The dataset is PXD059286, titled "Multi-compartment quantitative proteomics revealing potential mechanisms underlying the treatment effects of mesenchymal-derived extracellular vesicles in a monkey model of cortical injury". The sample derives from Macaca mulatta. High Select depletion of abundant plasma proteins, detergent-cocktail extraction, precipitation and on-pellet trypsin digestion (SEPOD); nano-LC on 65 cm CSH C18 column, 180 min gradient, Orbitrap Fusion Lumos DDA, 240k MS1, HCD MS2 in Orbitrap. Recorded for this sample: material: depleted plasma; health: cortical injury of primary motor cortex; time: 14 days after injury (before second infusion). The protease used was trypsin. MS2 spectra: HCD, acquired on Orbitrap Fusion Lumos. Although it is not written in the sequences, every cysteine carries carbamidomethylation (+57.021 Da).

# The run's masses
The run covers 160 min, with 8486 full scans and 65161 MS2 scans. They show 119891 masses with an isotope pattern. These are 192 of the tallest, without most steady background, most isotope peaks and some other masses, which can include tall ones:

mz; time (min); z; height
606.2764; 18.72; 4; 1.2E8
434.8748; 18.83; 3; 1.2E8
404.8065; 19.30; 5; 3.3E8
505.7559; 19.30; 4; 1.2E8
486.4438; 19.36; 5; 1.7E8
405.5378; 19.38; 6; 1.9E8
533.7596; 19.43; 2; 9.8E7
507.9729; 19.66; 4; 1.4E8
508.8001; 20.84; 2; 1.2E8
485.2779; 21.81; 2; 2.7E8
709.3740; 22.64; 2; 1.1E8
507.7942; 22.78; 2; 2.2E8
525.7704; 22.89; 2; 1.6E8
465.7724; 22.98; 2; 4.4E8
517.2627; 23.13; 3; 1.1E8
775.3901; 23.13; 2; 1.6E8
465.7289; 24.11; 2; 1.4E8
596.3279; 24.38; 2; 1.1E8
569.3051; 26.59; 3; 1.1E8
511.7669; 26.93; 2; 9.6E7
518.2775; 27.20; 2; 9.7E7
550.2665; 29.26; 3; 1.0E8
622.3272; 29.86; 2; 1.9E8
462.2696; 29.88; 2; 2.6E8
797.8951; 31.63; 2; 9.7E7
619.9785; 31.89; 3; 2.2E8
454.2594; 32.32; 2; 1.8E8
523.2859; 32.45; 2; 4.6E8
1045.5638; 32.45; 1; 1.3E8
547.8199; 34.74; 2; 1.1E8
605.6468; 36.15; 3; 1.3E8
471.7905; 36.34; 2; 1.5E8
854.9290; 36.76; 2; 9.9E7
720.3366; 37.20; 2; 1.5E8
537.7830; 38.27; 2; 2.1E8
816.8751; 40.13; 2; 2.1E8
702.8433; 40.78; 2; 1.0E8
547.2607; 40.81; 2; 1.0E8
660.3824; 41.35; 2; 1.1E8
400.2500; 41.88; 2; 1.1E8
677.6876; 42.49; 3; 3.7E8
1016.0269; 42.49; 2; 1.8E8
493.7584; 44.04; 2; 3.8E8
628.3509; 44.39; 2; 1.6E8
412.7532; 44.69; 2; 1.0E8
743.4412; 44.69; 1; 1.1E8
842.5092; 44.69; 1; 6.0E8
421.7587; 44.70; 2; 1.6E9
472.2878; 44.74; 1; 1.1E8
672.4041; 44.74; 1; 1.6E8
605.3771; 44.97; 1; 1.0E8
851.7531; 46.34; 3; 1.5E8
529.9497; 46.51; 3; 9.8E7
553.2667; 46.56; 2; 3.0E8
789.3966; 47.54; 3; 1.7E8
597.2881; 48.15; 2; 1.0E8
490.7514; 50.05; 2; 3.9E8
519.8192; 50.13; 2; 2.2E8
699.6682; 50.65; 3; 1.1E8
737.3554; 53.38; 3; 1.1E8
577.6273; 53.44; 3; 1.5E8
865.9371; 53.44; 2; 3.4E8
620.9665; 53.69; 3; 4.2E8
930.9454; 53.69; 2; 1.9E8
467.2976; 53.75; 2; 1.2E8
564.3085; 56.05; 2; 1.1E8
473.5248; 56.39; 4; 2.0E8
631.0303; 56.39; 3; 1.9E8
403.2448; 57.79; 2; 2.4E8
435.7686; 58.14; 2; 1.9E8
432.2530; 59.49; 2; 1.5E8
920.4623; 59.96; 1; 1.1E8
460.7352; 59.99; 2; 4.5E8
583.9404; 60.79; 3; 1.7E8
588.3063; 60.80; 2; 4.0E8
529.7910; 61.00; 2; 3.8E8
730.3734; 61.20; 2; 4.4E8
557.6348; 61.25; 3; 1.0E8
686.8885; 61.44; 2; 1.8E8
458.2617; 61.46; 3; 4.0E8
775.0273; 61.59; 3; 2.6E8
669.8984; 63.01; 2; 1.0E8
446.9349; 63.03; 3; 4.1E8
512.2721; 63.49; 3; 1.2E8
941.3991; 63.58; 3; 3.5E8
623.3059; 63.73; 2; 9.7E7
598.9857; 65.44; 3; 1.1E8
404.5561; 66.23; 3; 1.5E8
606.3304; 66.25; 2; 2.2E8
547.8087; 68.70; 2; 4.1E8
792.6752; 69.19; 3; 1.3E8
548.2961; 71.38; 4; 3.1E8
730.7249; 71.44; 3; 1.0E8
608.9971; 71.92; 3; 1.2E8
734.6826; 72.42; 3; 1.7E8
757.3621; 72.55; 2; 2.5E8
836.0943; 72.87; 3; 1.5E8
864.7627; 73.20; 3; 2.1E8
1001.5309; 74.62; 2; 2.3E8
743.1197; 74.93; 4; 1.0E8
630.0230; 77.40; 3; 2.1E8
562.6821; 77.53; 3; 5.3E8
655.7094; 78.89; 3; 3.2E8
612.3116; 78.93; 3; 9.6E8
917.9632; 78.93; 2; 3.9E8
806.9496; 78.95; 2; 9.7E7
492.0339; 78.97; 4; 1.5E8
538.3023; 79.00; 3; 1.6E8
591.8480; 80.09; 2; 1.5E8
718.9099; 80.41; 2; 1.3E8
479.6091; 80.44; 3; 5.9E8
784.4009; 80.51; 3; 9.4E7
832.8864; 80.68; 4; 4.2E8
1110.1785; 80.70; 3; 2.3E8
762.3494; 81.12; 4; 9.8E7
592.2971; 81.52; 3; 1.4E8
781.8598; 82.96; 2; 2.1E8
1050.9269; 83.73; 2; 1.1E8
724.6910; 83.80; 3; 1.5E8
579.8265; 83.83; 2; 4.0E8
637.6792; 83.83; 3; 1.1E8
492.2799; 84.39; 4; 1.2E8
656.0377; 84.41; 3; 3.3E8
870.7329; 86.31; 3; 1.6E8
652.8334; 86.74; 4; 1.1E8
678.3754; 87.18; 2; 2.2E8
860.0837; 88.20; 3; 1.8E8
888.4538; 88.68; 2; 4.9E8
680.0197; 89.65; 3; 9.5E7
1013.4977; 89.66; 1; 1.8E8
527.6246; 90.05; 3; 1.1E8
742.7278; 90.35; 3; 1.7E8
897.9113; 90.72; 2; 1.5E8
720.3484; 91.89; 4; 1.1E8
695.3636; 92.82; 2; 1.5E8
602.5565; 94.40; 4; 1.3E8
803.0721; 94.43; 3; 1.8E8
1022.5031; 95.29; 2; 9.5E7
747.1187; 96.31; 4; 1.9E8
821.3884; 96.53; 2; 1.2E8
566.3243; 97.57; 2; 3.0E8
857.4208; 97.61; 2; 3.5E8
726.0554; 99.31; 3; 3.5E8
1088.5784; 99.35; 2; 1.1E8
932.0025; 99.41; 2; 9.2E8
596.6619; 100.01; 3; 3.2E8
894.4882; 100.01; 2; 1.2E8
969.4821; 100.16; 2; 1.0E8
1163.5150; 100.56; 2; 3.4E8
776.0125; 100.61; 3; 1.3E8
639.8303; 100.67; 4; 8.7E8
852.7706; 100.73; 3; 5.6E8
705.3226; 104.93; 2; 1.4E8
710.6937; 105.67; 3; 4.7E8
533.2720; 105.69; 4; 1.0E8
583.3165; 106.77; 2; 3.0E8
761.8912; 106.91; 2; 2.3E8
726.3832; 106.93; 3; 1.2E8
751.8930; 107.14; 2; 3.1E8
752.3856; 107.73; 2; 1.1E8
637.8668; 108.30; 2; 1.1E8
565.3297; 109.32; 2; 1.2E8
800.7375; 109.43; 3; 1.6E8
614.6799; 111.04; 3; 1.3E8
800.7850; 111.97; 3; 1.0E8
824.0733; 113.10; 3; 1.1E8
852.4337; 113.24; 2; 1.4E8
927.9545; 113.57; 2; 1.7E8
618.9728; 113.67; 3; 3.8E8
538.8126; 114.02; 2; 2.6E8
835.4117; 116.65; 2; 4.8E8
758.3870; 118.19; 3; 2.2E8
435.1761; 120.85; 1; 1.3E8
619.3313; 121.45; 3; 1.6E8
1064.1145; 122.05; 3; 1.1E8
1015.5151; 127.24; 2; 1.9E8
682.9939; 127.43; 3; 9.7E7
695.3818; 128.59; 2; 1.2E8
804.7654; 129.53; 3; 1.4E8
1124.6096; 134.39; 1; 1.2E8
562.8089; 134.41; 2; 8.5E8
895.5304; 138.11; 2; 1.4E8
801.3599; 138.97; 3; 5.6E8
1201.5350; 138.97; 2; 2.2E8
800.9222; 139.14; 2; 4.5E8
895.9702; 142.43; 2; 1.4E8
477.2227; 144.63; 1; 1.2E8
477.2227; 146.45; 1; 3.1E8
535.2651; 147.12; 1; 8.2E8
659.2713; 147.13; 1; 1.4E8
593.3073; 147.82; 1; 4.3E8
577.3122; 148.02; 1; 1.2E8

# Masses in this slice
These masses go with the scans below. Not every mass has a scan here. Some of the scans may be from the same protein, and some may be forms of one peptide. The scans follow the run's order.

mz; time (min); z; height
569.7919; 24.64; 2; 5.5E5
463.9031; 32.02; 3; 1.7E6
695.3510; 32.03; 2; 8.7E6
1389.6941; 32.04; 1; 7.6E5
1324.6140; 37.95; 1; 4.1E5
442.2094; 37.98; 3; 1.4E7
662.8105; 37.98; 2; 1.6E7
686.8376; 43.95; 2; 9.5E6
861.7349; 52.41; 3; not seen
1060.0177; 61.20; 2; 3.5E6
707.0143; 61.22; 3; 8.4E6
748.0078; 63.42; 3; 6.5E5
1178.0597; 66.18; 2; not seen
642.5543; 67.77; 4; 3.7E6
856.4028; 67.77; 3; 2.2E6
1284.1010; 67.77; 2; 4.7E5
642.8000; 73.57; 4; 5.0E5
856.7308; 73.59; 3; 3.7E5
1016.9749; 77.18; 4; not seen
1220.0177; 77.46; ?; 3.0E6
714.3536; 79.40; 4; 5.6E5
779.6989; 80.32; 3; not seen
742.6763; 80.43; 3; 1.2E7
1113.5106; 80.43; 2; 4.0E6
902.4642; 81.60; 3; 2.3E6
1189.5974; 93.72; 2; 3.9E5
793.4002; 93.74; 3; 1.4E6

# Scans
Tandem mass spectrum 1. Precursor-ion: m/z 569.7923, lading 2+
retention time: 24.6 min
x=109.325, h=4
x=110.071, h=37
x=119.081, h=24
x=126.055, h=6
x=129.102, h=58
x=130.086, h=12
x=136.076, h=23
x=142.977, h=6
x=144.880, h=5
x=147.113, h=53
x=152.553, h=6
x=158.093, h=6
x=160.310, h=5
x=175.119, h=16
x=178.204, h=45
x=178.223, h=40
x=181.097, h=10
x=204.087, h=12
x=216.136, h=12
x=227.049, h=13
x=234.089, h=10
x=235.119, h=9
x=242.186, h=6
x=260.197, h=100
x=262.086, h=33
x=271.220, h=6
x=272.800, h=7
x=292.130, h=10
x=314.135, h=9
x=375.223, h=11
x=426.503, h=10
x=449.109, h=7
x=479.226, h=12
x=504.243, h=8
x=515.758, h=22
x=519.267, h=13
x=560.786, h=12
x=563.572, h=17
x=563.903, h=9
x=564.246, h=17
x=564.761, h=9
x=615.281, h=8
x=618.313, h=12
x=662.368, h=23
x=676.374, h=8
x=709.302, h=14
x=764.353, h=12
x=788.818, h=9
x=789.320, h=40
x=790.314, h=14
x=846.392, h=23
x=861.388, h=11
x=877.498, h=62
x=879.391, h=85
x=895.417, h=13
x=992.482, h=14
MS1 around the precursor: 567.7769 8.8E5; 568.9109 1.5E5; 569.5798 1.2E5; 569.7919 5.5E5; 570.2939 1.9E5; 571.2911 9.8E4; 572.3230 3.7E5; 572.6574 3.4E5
Rank 1: TCSKSSIDIK
Estimated probability: 99%
Source protein: Complement factor H (CFH, H9H3P6)
Peak identities:
| m/z | ion |
|---|---|
| 260.197 | y2 |
| 879.391 | b8 |
| 877.498 | y8 |
| 129.102 | y1-H2O |
| 147.113 | y1 |
| 262.086 | b2 |
| 662.368 | y6 |
| 564.246 | b5 |
| 992.482 | b9 |
| 519.267 | y9^2 |
| 130.086 | y1-NH3 |
| 764.353 | b7 |
| 216.136 | SK internal |
| 560.786 | parent-H2O^2 |
| 375.223 | y3 |
| 861.388 | b8-H2O |
| 234.089 | a2 |
| 242.186 | y2-H2O |

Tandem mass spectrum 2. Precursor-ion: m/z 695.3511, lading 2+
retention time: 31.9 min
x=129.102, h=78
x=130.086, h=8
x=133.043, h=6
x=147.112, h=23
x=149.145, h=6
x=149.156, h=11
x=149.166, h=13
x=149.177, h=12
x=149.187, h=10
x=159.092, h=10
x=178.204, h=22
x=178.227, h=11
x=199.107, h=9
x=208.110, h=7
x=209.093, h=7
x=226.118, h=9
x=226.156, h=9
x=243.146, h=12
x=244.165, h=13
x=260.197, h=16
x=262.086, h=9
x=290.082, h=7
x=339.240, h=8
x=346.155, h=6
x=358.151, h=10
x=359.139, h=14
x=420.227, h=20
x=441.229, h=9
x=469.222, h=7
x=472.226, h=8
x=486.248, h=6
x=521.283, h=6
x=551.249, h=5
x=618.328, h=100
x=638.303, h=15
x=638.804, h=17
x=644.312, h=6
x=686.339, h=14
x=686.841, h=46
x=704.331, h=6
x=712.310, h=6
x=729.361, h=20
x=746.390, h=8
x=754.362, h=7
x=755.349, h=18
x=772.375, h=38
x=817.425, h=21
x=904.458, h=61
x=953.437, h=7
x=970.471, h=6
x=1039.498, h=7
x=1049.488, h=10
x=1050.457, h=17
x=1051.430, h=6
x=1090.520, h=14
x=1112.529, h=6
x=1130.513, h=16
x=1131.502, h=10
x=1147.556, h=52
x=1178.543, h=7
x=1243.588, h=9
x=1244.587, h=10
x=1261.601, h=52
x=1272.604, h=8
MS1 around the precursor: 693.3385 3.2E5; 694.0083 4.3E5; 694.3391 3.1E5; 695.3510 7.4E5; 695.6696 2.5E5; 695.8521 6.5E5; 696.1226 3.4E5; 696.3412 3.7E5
Rank 1: KNGWSAQPTCIK
Estimated probability: 99%
Source protein: Complement factor H (CFH, H9H3P6)
Peak identities:
| m/z | ion |
|---|---|
| 618.328 | y5 |
| 129.102 | y1-H2O |
| 904.458 | y8 |
| 1261.601 | y11 |
| 1147.556 | y10 |
| 686.841 | parent-NH3^2 |
| 772.375 | b7 |
| 147.112 | y1 |
| 817.425 | y7 |
| 729.361 | y6-NH3 |
| 420.227 | y3 |
| 755.349 | b7-NH3 |
| 1130.513 | b10 |
| 260.197 | y2 |
| 359.139 | PTC internal |
| 686.339 | parent-H2O^2 |
| 243.146 | b2 |
| 1244.587 | y11-NH3 |
| 159.092 | imm. W |
| 358.151 | NGW internal |
| 226.118 | b2-NH3 |
| 199.107 | PT internal |
| 1243.588 | b11 |
| 262.086 | TC internal |
| 746.390 | y6 |
| 130.086 | y1-NH3 |
| 472.226 | PTCI internal |
| 754.362 | b7-H2O |
| 469.222 | b4-NH3 |
| 970.471 | b9 |
| 486.248 | b4 |
| 644.312 | b6 |
| 133.043 | imm. C(cam) |

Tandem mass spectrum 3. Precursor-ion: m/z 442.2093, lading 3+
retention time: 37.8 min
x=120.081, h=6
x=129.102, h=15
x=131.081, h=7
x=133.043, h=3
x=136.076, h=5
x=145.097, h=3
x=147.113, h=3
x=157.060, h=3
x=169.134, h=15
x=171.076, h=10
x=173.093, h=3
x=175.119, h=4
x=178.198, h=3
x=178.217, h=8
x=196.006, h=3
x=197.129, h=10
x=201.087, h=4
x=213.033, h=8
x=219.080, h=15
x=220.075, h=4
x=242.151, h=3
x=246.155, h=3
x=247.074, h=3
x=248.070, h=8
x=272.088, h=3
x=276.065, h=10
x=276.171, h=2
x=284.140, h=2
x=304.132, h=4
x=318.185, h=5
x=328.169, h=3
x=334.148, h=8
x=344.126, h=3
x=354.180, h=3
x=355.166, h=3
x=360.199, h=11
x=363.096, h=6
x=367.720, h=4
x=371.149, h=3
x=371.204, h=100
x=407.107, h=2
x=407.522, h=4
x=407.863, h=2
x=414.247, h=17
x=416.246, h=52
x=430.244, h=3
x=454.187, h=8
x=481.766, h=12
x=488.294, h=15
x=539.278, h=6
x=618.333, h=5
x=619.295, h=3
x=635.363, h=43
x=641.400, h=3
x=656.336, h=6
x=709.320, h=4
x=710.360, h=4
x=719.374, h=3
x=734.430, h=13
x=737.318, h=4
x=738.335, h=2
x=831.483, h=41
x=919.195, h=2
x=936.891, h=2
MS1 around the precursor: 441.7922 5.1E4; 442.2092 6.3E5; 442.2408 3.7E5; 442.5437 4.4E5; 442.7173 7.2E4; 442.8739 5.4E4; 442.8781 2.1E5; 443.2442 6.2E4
Rank 1: SCDMPVFKNAR
Estimated probability: 99%
Source protein: Complement factor H (CFH, H9H3P6)
Peak identities:
| m/z | ion |
|---|---|
| 416.246 | y7^2 |
| 635.363 | y5 |
| 831.483 | y7 |
| 488.294 | y4 |
| 219.080 | DM-CO internal |
| 169.134 | PV-CO internal |
| 734.430 | y6 |
| 481.766 | y8^2 |
| 360.199 | y3 |
| 197.129 | PV internal |
| 276.065 | CD internal |
| 248.070 | b2 |
| 539.278 | y9^2 |
| 363.096 | b3 |
| 120.081 | imm. F |
| 618.333 | y5-NH3 |
| 318.185 | y5^2 |
| 367.720 | y6^2 |
| 220.075 | a2 |
| 175.119 | y1 |
| 247.074 | DM internal |
| 344.126 | DMP internal |
| 133.043 | imm. C(cam) |
| 619.295 | y10^2 |
| 328.169 | MPV internal |
| 246.155 | y2 |
| 407.107 | CDM internal |
| 276.171 | FK internal |

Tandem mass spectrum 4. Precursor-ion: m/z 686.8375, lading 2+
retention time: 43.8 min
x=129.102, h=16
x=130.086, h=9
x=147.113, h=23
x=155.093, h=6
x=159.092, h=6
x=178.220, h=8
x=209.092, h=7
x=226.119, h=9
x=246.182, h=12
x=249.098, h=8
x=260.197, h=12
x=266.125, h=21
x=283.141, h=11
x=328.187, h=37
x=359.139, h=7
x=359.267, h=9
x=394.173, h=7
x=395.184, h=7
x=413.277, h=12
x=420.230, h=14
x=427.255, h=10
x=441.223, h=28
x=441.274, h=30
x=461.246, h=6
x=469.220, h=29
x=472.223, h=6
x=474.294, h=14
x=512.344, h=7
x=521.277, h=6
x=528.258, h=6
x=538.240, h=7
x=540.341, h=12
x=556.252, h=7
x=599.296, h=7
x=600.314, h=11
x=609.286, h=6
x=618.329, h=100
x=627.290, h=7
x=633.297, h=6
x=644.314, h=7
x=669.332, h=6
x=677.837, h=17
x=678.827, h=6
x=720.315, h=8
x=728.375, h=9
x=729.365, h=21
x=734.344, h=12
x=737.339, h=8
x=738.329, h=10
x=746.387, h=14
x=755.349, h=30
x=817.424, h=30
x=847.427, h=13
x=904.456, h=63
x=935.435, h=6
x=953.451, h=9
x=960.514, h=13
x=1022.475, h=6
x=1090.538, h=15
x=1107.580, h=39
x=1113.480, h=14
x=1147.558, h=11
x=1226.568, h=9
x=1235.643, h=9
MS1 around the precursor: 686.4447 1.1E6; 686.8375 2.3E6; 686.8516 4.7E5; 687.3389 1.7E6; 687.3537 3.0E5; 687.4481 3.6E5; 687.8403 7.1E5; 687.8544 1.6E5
Against scan 2, the neutral mass is about 17.03 Da lighter. The peaks in common include that scan's y1, y2, y3, y5, y6, y7, y8 and y10. Moved by the same mass: that scan's b2 to 226.119, b4 to 469.220, b6 to 627.290, b7 to 755.349, b9 to 953.451.
Rank 1: KN(-17.03)GWSAQPTCIK
Estimated probability: 75%
Source protein: Complement factor H (CFH, H9H3P6), if the peptide is right
Peak identities:
| m/z | ion |
|---|---|
| 618.329 | y5 |
| 904.456 | y8 |
| 755.349 | b7 |
| 817.424 | y7 |
| 469.220 | b4 |
| 441.223 | a4 |
| 147.113 | y1 |
| 729.365 | y6-NH3 |
| 677.837 | parent-H2O^2 |
| 129.102 | y1-H2O |
| 1090.538 | y9 |
| 746.387 | y6 |
| 1113.480 | b10 |
| 420.230 | y3 |
| 260.197 | y2 |
| 283.141 | b3 |
| 1147.558 | y10 |
| 600.314 | y5-H2O |
| 728.375 | y6-H2O |
| 130.086 | y1-NH3 |
| 226.119 | b2 |
| 953.451 | b9 |
| 1226.568 | b11 |
| 737.339 | b7-H2O |
| 538.240 | b5-H2O |
| 556.252 | b5 |
| 627.290 | b6 |
| 359.139 | PTC internal |
| 209.092 | b2-NH3 |
| 599.296 | a6 |
| 159.092 | imm. W |
| 472.223 | PTCI internal |
| 935.435 | b9-H2O |
| 521.277 | y4 |
| 528.258 | a5 |

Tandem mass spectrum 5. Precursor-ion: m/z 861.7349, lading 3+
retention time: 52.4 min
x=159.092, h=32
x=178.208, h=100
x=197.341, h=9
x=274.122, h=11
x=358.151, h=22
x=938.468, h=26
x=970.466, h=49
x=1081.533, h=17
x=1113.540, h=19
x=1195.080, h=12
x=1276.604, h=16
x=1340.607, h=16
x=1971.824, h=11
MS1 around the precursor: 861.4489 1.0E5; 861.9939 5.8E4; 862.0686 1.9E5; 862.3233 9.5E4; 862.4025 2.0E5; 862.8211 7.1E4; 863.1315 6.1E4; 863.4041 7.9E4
Rank 1: NGWSAQPTCIKSCDM(+15.99)PVFKNAR
Estimated probability: 60%
Source protein: Complement factor H (CFH, H9H3P6), if the peptide is right
Peak identities:
| m/z | ion |
|---|---|
| 970.466 | y16^2 |
| 159.092 | imm. W |
| 938.468 | y16-CH4SO^2 |
| 358.151 | b3 |
| 1113.540 | y19^2 |
| 1081.533 | y19-CH4SO^2 |
| 1340.607 | y11 |
| 1276.604 | y11-CH4SO |
| 274.122 | CI internal |

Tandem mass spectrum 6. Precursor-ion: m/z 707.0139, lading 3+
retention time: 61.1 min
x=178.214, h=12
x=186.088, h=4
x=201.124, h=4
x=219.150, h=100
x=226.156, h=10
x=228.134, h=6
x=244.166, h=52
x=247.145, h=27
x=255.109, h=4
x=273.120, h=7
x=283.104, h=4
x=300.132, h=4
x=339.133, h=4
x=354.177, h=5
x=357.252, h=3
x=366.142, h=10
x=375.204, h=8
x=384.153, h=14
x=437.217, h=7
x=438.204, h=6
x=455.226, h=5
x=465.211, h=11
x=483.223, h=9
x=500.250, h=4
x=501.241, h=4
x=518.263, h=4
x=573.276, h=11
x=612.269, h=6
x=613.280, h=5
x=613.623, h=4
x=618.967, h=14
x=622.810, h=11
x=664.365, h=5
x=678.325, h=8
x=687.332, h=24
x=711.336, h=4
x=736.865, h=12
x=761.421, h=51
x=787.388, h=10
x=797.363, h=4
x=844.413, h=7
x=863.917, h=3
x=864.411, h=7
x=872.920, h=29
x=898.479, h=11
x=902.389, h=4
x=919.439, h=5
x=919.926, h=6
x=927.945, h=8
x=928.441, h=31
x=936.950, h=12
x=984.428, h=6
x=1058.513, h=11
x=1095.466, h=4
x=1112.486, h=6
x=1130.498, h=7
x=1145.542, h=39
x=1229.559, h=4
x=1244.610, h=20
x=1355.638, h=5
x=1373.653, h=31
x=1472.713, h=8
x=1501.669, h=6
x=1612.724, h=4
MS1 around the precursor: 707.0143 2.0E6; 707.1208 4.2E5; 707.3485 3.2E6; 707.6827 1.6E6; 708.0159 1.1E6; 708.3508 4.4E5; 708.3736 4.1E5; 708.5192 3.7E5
Rank 1: FVQGNTVEVSCHPGYSLPK
Estimated probability: 99%
Source protein: Complement factor H (CFH, H9H3P6)
Peak identities:
| m/z | ion |
|---|---|
| 219.150 | a2 |
| 244.166 | y2 |
| 761.421 | y7 |
| 1145.542 | y10 |
| 928.441 | y17-NH3^2 |
| 1373.653 | y12 |
| 872.920 | y16^2 |
| 247.145 | b2 |
| 687.332 | y12^2 |
| 1244.610 | y11 |
| 936.950 | y17^2 |
| 736.865 | y13^2 |
| 1058.513 | y9 |
| 622.810 | y11^2 |
| 573.276 | y10^2 |
| 898.479 | y8 |
| 226.156 | y2-H2O |
| 787.388 | y14^2 |
| 375.204 | b3 |
| 678.325 | y12-H2O^2 |
| 927.945 | y17-H2O^2 |
| 1472.713 | y13 |
| 864.411 | y16-NH3^2 |
| 273.120 | GNT internal |
| 844.413 | y15^2 |
| 228.134 | VQ internal |
| 664.365 | y6 |
| 1355.638 | y12-H2O |
| 255.109 | GNT-H2O internal |
| 518.263 | PGYSL internal |
| 300.132 | QGN internal |
| 201.124 | TV internal |
| 186.088 | QG internal |
| 863.917 | y16-H2O^2 |
| 357.252 | y3 |

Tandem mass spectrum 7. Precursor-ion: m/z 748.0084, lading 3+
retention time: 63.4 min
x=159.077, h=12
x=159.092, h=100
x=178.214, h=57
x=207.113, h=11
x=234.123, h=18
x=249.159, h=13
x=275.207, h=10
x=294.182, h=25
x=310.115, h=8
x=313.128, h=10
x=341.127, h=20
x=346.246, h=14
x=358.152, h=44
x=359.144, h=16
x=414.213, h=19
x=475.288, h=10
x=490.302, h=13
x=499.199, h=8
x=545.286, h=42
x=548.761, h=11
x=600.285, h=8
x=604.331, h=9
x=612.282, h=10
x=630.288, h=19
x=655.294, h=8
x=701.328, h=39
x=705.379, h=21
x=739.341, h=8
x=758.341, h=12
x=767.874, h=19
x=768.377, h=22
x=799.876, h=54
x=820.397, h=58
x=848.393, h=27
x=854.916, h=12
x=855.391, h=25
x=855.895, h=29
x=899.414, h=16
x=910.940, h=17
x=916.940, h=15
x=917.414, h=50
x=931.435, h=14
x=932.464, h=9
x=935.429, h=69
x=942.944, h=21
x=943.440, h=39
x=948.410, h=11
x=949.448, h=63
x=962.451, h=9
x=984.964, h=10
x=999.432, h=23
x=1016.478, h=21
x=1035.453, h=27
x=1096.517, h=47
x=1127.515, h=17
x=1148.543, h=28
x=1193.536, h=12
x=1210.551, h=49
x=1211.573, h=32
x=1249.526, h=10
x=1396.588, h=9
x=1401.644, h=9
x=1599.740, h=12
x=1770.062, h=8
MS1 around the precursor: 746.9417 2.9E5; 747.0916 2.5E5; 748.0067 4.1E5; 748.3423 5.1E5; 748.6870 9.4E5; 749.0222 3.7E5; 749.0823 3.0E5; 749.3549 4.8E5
Rank 1: NGWSAQPTCIKSCDM(+15.99)PVFK
Estimated probability: 90%
Source protein: Complement factor H (CFH, H9H3P6)
Peak identities:
| m/z | ion |
|---|---|
| 159.092 | imm. W |
| 935.429 | y8-CH4SO |
| 799.876 | y13^2 |
| 358.152 | b3 |
| 943.440 | y16^2 13C |
| 855.895 | y14-NH3^2 13C |
| 294.182 | y2 |
| 855.391 | y14-NH3^2 |
| 999.432 | y8 |
| 768.377 | y13-CH4SO^2 13C |
| 942.944 | y16^2 |
| 341.127 | b3-NH3 |
| 767.874 | y13-CH4SO^2 |
| 910.940 | y16-CH4SO^2 |
| 1127.515 | y9 |
| 899.414 | y15^2 |
| 490.302 | y4 |
| 499.199 | b5-NH3 |

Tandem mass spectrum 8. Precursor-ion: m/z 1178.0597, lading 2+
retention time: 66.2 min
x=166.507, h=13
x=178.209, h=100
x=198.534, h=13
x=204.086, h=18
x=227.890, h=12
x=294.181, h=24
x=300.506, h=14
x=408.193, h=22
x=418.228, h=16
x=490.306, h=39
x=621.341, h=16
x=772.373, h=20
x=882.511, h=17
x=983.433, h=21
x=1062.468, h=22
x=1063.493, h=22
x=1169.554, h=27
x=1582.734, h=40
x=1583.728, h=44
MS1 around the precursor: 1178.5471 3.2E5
Rank 1: KNGWSAQPTCIKSCDMPVFK at M+1
Estimated probability: 90%
Source protein: Complement factor H (CFH, H9H3P6)
Peak identities:
| m/z | ion |
|---|---|
| 1583.728 | y13 13C |
| 1582.734 | y13 |
| 490.306 | y4 |
| 294.181 | y2 |
| 983.433 | y8 |
| 772.373 | b7 |
| 621.341 | y5 |

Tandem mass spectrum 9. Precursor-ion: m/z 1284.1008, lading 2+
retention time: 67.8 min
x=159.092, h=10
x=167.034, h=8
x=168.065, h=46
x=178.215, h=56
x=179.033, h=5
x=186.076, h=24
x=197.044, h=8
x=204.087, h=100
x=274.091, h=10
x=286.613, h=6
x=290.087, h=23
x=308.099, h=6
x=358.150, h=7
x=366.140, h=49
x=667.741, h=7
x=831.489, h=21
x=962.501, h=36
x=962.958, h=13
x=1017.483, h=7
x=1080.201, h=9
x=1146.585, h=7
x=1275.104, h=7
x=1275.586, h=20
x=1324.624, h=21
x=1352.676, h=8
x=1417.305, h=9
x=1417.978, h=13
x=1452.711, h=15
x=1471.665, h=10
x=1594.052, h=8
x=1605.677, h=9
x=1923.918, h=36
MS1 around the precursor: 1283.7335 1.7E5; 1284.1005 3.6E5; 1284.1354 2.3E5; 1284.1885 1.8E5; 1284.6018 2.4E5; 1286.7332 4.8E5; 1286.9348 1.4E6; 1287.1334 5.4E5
Relative to scan 7, the neutral mass is about 325.18 Da heavier. Shared peaks include scan 7's b3. Shifted by that mass: that scan's y8 to 1324.624 (y11 here), y9 to 1452.711 (y12 here).
Rank 1: NGWSAQPTCIKSCDMPVFKNAR
Estimated probability: 90%
Source protein: Complement factor H (CFH, H9H3P6)
Peak identities:
| m/z | ion |
|---|---|
| 1923.918 | y16 |
| 831.489 | y7 |
| 1324.624 | y11 |
| 1275.586 | parent-NH3^2 |
| 1452.711 | y12 |
| 159.092 | imm. W |
| 1605.677 | b14 |
| 1017.483 | y17-H2O^2 |
| 358.150 | b3 |
| 1275.104 | parent-H2O^2 |

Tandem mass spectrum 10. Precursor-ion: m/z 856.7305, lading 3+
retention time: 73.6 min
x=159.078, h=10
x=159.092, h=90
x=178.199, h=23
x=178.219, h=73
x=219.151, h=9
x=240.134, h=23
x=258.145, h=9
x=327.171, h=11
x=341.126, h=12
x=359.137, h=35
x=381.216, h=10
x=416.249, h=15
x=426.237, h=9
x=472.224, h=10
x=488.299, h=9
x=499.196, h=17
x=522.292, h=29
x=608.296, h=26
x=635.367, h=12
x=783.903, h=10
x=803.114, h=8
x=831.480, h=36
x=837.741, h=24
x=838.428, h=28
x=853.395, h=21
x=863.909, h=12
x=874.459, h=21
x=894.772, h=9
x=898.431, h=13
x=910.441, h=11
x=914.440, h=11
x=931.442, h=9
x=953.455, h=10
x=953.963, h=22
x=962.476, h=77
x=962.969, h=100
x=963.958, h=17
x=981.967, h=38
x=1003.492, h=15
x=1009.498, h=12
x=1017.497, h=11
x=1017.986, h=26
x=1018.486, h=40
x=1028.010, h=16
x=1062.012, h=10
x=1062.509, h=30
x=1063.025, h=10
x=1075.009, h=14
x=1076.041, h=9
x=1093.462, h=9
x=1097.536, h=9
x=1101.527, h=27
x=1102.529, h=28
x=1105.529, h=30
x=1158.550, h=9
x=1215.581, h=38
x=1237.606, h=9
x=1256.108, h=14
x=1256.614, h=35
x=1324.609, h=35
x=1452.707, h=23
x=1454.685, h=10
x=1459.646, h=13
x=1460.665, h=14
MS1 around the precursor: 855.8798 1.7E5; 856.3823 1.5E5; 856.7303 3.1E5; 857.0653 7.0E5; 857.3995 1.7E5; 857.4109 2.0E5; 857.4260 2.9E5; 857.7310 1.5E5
Against scan 9, this peptide measures about 0.98 Da heavier. Shared peaks include scan 9's y7, y11 and y12. Moved by the same mass: that scan's b3 to 359.137.
Rank 1: N(+0.98)GWSAQPTCIKSCDMPVFKNAR
Estimated probability: 85%
Source protein: Complement factor H (CFH, H9H3P6)
Peak identities:
| m/z | ion |
|---|---|
| 159.092 | imm. W |
| 962.476 | y16^2 |
| 1018.486 | y17-NH3^2 13C |
| 831.480 | y7 |
| 1324.609 | y11 |
| 359.137 | b3 |
| 1105.529 | y19^2 |
| 1017.986 | y17-NH3^2 |
| 1452.707 | y12 |
| 953.963 | y16-NH3^2 |
| 499.196 | b5-H2O |
| 416.249 | y7^2 |
| 635.367 | y5 |
| 341.126 | b3-H2O |
| 327.171 | QPT internal |
| 1017.497 | y17-H2O^2 |
| 953.455 | y16-H2O^2 |
| 1062.012 | y18^2 |
| 472.224 | PTCI internal |
| 1237.606 | y10 |
| 488.299 | y4 |

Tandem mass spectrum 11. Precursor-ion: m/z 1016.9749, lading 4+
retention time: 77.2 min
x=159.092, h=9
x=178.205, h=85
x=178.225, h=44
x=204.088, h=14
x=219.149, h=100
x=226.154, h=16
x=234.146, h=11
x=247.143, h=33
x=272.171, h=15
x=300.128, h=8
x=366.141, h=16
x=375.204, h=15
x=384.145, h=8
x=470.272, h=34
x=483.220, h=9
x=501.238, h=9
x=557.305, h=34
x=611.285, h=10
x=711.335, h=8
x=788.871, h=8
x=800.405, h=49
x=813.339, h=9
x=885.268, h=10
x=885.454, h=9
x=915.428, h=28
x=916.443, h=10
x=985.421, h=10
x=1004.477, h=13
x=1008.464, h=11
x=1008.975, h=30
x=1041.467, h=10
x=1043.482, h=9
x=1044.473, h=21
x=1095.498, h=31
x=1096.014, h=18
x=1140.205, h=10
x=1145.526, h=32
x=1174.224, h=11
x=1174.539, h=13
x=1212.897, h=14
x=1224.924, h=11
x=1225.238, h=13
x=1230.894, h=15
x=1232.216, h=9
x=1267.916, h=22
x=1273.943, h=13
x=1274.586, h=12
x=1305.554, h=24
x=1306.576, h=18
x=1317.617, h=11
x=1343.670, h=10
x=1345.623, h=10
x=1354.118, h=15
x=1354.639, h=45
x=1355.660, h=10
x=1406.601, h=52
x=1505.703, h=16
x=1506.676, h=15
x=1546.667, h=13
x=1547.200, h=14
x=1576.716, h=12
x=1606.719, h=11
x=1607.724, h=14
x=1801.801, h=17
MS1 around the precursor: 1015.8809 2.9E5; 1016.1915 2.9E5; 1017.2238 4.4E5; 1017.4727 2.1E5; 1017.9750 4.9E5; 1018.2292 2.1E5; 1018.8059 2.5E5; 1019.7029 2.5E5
Rank 1: FVQGNTVEVSCHPGYSLPKEQTTVTCTEN(+0.98)GWSPTPR
Estimated probability: 90%
Source protein: Complement factor H (CFH, H9H3P6)
Peak identities:
| m/z | ion |
|---|---|
| 219.149 | a2 |
| 1406.601 | y12 |
| 800.405 | y7 |
| 557.305 | y5 |
| 470.272 | y4 |
| 247.143 | b2 |
| 1145.526 | y10 |
| 1095.498 | y19^2 |
| 915.428 | y8 |
| 1305.554 | y11 |
| 1044.473 | y9 |
| 226.154 | PK internal |
| 1230.894 | y33^3 |
| 375.204 | b3 |
| 1354.118 | y24^2 |
| 272.171 | y2 |
| 1607.724 | y14 13C |
| 1606.719 | y14 |
| 1345.623 | y24-NH3^2 |
| 1140.205 | y30^3 |
| 159.092 | imm. W |
| 300.128 | QGN internal |

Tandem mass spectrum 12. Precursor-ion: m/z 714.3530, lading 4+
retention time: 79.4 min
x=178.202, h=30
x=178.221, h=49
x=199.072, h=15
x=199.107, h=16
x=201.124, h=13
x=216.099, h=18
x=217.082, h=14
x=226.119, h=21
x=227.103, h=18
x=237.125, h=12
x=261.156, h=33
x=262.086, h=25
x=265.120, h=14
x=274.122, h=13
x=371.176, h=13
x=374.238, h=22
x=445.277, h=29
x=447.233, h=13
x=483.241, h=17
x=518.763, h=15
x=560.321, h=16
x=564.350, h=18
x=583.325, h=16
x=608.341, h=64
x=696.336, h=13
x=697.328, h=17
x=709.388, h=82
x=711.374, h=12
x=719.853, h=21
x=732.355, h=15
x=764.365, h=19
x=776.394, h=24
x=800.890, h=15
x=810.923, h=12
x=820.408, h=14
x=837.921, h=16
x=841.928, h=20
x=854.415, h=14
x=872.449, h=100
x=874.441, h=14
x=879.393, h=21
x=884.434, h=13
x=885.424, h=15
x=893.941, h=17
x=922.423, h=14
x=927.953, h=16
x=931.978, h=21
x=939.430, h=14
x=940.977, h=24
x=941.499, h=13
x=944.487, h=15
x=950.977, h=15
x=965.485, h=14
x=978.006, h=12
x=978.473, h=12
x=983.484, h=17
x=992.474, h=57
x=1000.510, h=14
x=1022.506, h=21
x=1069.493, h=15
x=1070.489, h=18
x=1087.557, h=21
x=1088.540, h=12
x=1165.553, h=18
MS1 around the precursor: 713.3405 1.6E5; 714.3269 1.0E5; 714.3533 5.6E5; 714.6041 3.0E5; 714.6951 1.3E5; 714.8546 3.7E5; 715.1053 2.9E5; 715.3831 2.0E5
Against scan 1, the neutral mass is about 1715.81 Da heavier. Shared peaks include scan 1's b2, b7, b8 and b9.
Rank 1: TCSKSSIDIKNGFISESQYTYALNK
Estimated probability: 99%
Source protein: Complement factor H (CFH, H9H3P6)
Peak identities:
| m/z | ion |
|---|---|
| 872.449 | y7 |
| 709.388 | y6 |
| 608.341 | y5 |
| 992.474 | b9 |
| 261.156 | y2 |
| 445.277 | y4 |
| 262.086 | b2 |
| 776.394 | b14^2 |
| 374.238 | y3 |
| 719.853 | b13^2 |
| 879.393 | b8 |
| 931.978 | y16^2 |
| 764.365 | b7 |
| 216.099 | SQ internal |
| 983.484 | y8-NH3 |
| 927.953 | b17^2 |
| 199.072 | SE-H2O internal |
| 217.082 | SE internal |
| 1000.510 | y8 |
| 265.120 | YT internal |
| 447.233 | KNGF internal |
| 201.124 | SI internal |
| 884.434 | b16^2 |
| 237.125 | YT-CO internal |

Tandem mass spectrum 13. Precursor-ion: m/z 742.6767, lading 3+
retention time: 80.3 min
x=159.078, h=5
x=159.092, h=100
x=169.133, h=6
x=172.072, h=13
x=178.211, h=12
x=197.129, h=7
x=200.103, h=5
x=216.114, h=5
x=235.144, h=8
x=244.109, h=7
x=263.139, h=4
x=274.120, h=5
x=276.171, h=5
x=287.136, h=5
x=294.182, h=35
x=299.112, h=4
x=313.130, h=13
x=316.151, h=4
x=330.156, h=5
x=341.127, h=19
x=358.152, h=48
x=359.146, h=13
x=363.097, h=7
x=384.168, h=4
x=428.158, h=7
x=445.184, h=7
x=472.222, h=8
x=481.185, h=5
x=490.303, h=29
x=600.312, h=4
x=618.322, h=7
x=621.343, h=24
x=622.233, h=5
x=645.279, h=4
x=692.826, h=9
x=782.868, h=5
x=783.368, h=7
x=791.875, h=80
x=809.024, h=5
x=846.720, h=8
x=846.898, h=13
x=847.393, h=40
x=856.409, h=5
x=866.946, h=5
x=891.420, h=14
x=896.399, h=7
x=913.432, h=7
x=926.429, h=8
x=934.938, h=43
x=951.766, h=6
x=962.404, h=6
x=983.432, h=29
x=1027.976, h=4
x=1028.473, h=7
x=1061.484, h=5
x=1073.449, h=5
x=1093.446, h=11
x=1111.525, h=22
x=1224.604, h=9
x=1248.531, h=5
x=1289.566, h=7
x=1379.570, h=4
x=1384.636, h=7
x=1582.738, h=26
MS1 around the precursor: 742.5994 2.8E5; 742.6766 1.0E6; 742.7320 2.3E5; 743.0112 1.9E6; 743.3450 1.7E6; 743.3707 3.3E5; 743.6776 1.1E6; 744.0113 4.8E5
Against scan 7, the neutral mass is about 16.00 Da lighter. Shared peaks include that scan's b3, y2 and y4. Moved by the same mass, divided by the ion's charge: scan 7's y8 to 983.432, y9 to 1111.525, y13^2 to 791.875, y15^2 to 891.420, y16^2 to 934.938.
Rank 1: NGWSAQPTCIKSCDMPVFK
Estimated probability: 99%
Source protein: Complement factor H (CFH, H9H3P6)
Peak identities:
| m/z | ion |
|---|---|
| 159.092 | imm. W |
| 791.875 | y13^2 |
| 358.152 | b3 |
| 934.938 | y16^2 |
| 847.393 | y14-NH3^2 |
| 294.182 | y2 |
| 490.303 | y4 |
| 983.432 | y8 |
| 1582.738 | y13 |
| 621.343 | y5 |
| 1111.525 | y9 |
| 341.127 | b3-NH3 |
| 891.420 | y15^2 |
| 846.898 | y14-H2O^2 |
| 172.072 | b2 |
| 1224.604 | y10 |
| 692.826 | y11^2 |
| 926.429 | y16-NH3^2 |
| 472.222 | PTCI internal |
| 363.097 | SCD internal |
| 1384.636 | y11 |
| 445.184 | b4 |
| 783.368 | y13-NH3^2 |
| 244.109 | GW internal |
| 1028.473 | y17^2 13C |
| 896.399 | y7 |
| 428.158 | b4-NH3 |
| 197.129 | y3^2 |
| 159.078 | SA internal |
| 216.114 | GW-CO internal |
| 200.103 | AQ internal |
| 782.868 | y13-H2O^2 |
| 274.120 | WS internal |
| 287.136 | SAQ internal |
| 330.156 | a3 |
| 276.171 | y2-H2O |
| 1027.976 | y17^2 |

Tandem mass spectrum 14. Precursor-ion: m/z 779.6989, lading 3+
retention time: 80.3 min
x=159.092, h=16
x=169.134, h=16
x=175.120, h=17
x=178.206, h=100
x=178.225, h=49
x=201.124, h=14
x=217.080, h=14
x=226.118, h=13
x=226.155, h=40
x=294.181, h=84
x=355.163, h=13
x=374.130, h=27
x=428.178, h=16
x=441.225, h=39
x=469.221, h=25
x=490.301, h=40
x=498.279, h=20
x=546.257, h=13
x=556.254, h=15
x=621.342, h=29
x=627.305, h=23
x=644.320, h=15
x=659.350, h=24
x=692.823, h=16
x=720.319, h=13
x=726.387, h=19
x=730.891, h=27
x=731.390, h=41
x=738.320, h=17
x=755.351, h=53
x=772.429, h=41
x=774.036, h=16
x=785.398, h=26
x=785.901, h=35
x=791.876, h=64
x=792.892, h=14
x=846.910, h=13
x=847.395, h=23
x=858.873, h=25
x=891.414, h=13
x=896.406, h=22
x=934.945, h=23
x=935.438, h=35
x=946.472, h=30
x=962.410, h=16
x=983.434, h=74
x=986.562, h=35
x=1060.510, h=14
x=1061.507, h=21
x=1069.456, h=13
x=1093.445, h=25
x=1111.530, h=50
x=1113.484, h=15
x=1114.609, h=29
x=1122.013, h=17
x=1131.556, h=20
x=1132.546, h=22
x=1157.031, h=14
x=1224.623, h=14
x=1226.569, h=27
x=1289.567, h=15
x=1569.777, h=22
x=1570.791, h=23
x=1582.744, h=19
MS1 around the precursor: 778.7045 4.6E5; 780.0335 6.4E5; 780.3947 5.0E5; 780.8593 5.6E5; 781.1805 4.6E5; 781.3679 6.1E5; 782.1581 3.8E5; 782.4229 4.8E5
Rank 1: KNGWSAQ(-17.03)PTCIKSCDMPVFK
Estimated probability: 35%
Other contenders: KN(-17.03)GWSAQPTCIKSCDMPVFK (prob. 35%)
Too few site-determining ions to place the modification firmly.
Source protein: Complement factor H (CFH, H9H3P6), if the peptide is right
Peak identities (first sequence):
| m/z | ion |
|---|---|
| 294.181 | y2 |
| 983.434 | y8 |
| 791.876 | y13^2 |
| 755.351 | b7 |
| 1111.530 | y9 |
| 490.301 | y4 |
| 935.438 | b9-H2O |
| 621.342 | y5 |
| 1226.569 | b11 |
| 858.873 | b15^2 |
| 469.221 | b4-NH3 |
| 847.395 | y14^2 |
| 896.406 | y7 |
| 1582.744 | y13 |
| 738.320 | b7-NH3 |
| 692.823 | y11^2 |
| 159.092 | imm. W |
| 774.036 | parent-NH3^3 |
| 1113.484 | b10 |
| 556.254 | b5-NH3 |
| 644.320 | b6 |
| 1224.623 | y10 |
| 226.118 | b2-NH3 |

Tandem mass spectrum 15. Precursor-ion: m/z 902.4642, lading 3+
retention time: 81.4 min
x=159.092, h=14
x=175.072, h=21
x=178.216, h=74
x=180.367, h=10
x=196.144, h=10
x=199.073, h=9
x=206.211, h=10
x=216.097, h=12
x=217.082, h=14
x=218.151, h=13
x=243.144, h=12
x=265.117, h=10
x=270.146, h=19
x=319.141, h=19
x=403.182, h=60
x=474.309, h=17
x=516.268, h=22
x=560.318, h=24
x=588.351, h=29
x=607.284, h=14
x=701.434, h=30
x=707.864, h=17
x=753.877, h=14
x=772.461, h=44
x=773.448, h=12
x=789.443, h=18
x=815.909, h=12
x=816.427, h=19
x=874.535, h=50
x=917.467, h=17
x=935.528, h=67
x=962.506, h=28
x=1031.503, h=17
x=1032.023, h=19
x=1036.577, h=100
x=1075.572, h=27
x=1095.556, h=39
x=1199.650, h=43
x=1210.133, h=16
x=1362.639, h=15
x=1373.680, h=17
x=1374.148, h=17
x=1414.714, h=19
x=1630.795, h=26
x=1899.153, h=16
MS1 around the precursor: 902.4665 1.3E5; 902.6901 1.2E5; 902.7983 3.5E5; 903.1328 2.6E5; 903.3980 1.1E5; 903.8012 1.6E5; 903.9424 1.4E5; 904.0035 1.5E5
Rank 1: SSIDIKNGFISESQYTYALNKQAK
Estimated probability: 99%
Source protein: Complement factor H (CFH, H9H3P6)
Peak identities:
| m/z | ion |
|---|---|
| 1036.577 | y9 |
| 935.528 | y8 |
| 403.182 | b4 |
| 772.461 | y7 |
| 1199.650 | y10 |
| 1095.556 | y19^2 |
| 701.434 | y6 |
| 588.351 | y5 |
| 962.506 | b9 |
| 1075.572 | b10 |
| 1630.795 | y14 |
| 516.268 | b5 |
| 175.072 | b2 |
| 1414.714 | y12 |
| 319.141 | NGF internal |
| 270.146 | b3-H2O |
| 707.864 | y12^2 |
| 1031.503 | y18^2 |
| 474.309 | y4 |
| 217.082 | SE internal |
| 753.877 | b14^2 |
| 218.151 | y2 |
| 216.097 | SQ internal |
| 243.144 | KN internal |
| 815.909 | y14^2 |
| 265.117 | YT internal |
| 199.073 | SE-H2O internal |

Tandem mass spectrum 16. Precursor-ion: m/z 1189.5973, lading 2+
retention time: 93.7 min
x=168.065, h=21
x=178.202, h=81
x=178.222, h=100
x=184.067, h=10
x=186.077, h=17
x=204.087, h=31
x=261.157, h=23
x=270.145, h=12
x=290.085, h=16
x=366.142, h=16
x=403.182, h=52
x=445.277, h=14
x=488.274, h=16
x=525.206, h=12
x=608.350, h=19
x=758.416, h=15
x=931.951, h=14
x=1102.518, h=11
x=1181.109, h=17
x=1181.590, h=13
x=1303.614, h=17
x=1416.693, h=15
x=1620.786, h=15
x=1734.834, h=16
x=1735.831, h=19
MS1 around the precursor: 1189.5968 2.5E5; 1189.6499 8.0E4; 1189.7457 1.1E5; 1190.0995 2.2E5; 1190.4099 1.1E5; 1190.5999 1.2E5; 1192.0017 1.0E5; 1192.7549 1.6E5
Against scan 15, the neutral mass is about 327.19 Da lighter. Shared peaks include scan 15's b4. Shifted by that mass: that scan's y5 to 261.157 (y2 here), y7 to 445.277 (y4 here), y8 to 608.350 (y5 here), y14 to 1303.614 (y11 here).
Rank 1: SSIDIKNGFISESQYTYALNK
Estimated probability: 90%
Source protein: Complement factor H (CFH, H9H3P6)
Peak identities:
| m/z | ion |
|---|---|
| 403.182 | b4 |
| 261.157 | y2 |
| 1735.831 | y15 13C |
| 608.350 | y5 |
| 1303.614 | y11 |
| 1734.834 | y15 |
| 758.416 | b7 |
| 1416.693 | y12 |
| 1620.786 | y14 |
| 445.277 | y4 |
| 270.145 | b3-H2O |

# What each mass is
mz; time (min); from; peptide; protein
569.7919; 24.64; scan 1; TCSKSSIDIK; CFH
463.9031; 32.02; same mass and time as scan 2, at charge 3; KNGWSAQPTCIK; CFH
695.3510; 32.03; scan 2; KNGWSAQPTCIK; CFH
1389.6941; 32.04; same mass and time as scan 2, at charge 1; KNGWSAQPTCIK; CFH
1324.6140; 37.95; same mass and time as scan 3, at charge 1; SCDMPVFKNAR; CFH
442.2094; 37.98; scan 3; SCDMPVFKNAR; CFH
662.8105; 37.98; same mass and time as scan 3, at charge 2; SCDMPVFKNAR; CFH
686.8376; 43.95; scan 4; KN(-17.03)GWSAQPTCIK (uncertain); CFH, if the peptide is right
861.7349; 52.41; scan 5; NGWSAQPTCIKSCDM(+15.99)PVFKNAR (uncertain); CFH, if the peptide is right
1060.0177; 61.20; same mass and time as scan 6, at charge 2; FVQGNTVEVSCHPGYSLPK; CFH
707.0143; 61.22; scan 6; FVQGNTVEVSCHPGYSLPK; CFH
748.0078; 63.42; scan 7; NGWSAQPTCIKSCDM(+15.99)PVFK; CFH
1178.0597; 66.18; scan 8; KNGWSAQPTCIKSCDMPVFK at M+1; CFH
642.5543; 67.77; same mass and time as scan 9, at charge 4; NGWSAQPTCIKSCDMPVFKNAR; CFH
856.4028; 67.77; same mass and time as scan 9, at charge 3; NGWSAQPTCIKSCDMPVFKNAR; CFH
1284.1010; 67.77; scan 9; NGWSAQPTCIKSCDMPVFKNAR; CFH
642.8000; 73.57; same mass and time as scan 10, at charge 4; N(+0.98)GWSAQPTCIKSCDMPVFKNAR; CFH
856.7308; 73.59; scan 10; N(+0.98)GWSAQPTCIKSCDMPVFKNAR; CFH
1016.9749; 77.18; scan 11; FVQGNTVEVSCHPGYSLPKEQTTVTCTEN(+0.98)GWSPTPR; CFH
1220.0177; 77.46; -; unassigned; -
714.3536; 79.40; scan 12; TCSKSSIDIKNGFISESQYTYALNK; CFH
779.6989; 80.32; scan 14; KNGWSAQ(-17.03)PTCIKSCDMPVFK (only a guess); CFH, if the peptide is right
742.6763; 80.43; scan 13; NGWSAQPTCIKSCDMPVFK; CFH
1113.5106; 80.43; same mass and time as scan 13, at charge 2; NGWSAQPTCIKSCDMPVFK; CFH
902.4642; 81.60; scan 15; SSIDIKNGFISESQYTYALNKQAK; CFH
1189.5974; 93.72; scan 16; SSIDIKNGFISESQYTYALNK; CFH
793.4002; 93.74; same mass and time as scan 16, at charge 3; SSIDIKNGFISESQYTYALNK; CFH

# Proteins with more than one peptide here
- Scans 1, 2, 3, 6, 7, 8, 9, 10, 11, 12, 13, 15 and 16: 11 peptides of Complement factor H (CFH, H9H3P6). These scans cover residues 406-441, 447-474 and 496-518 of its 1235 residues. Scans 4, 5 and 14 may belong here too.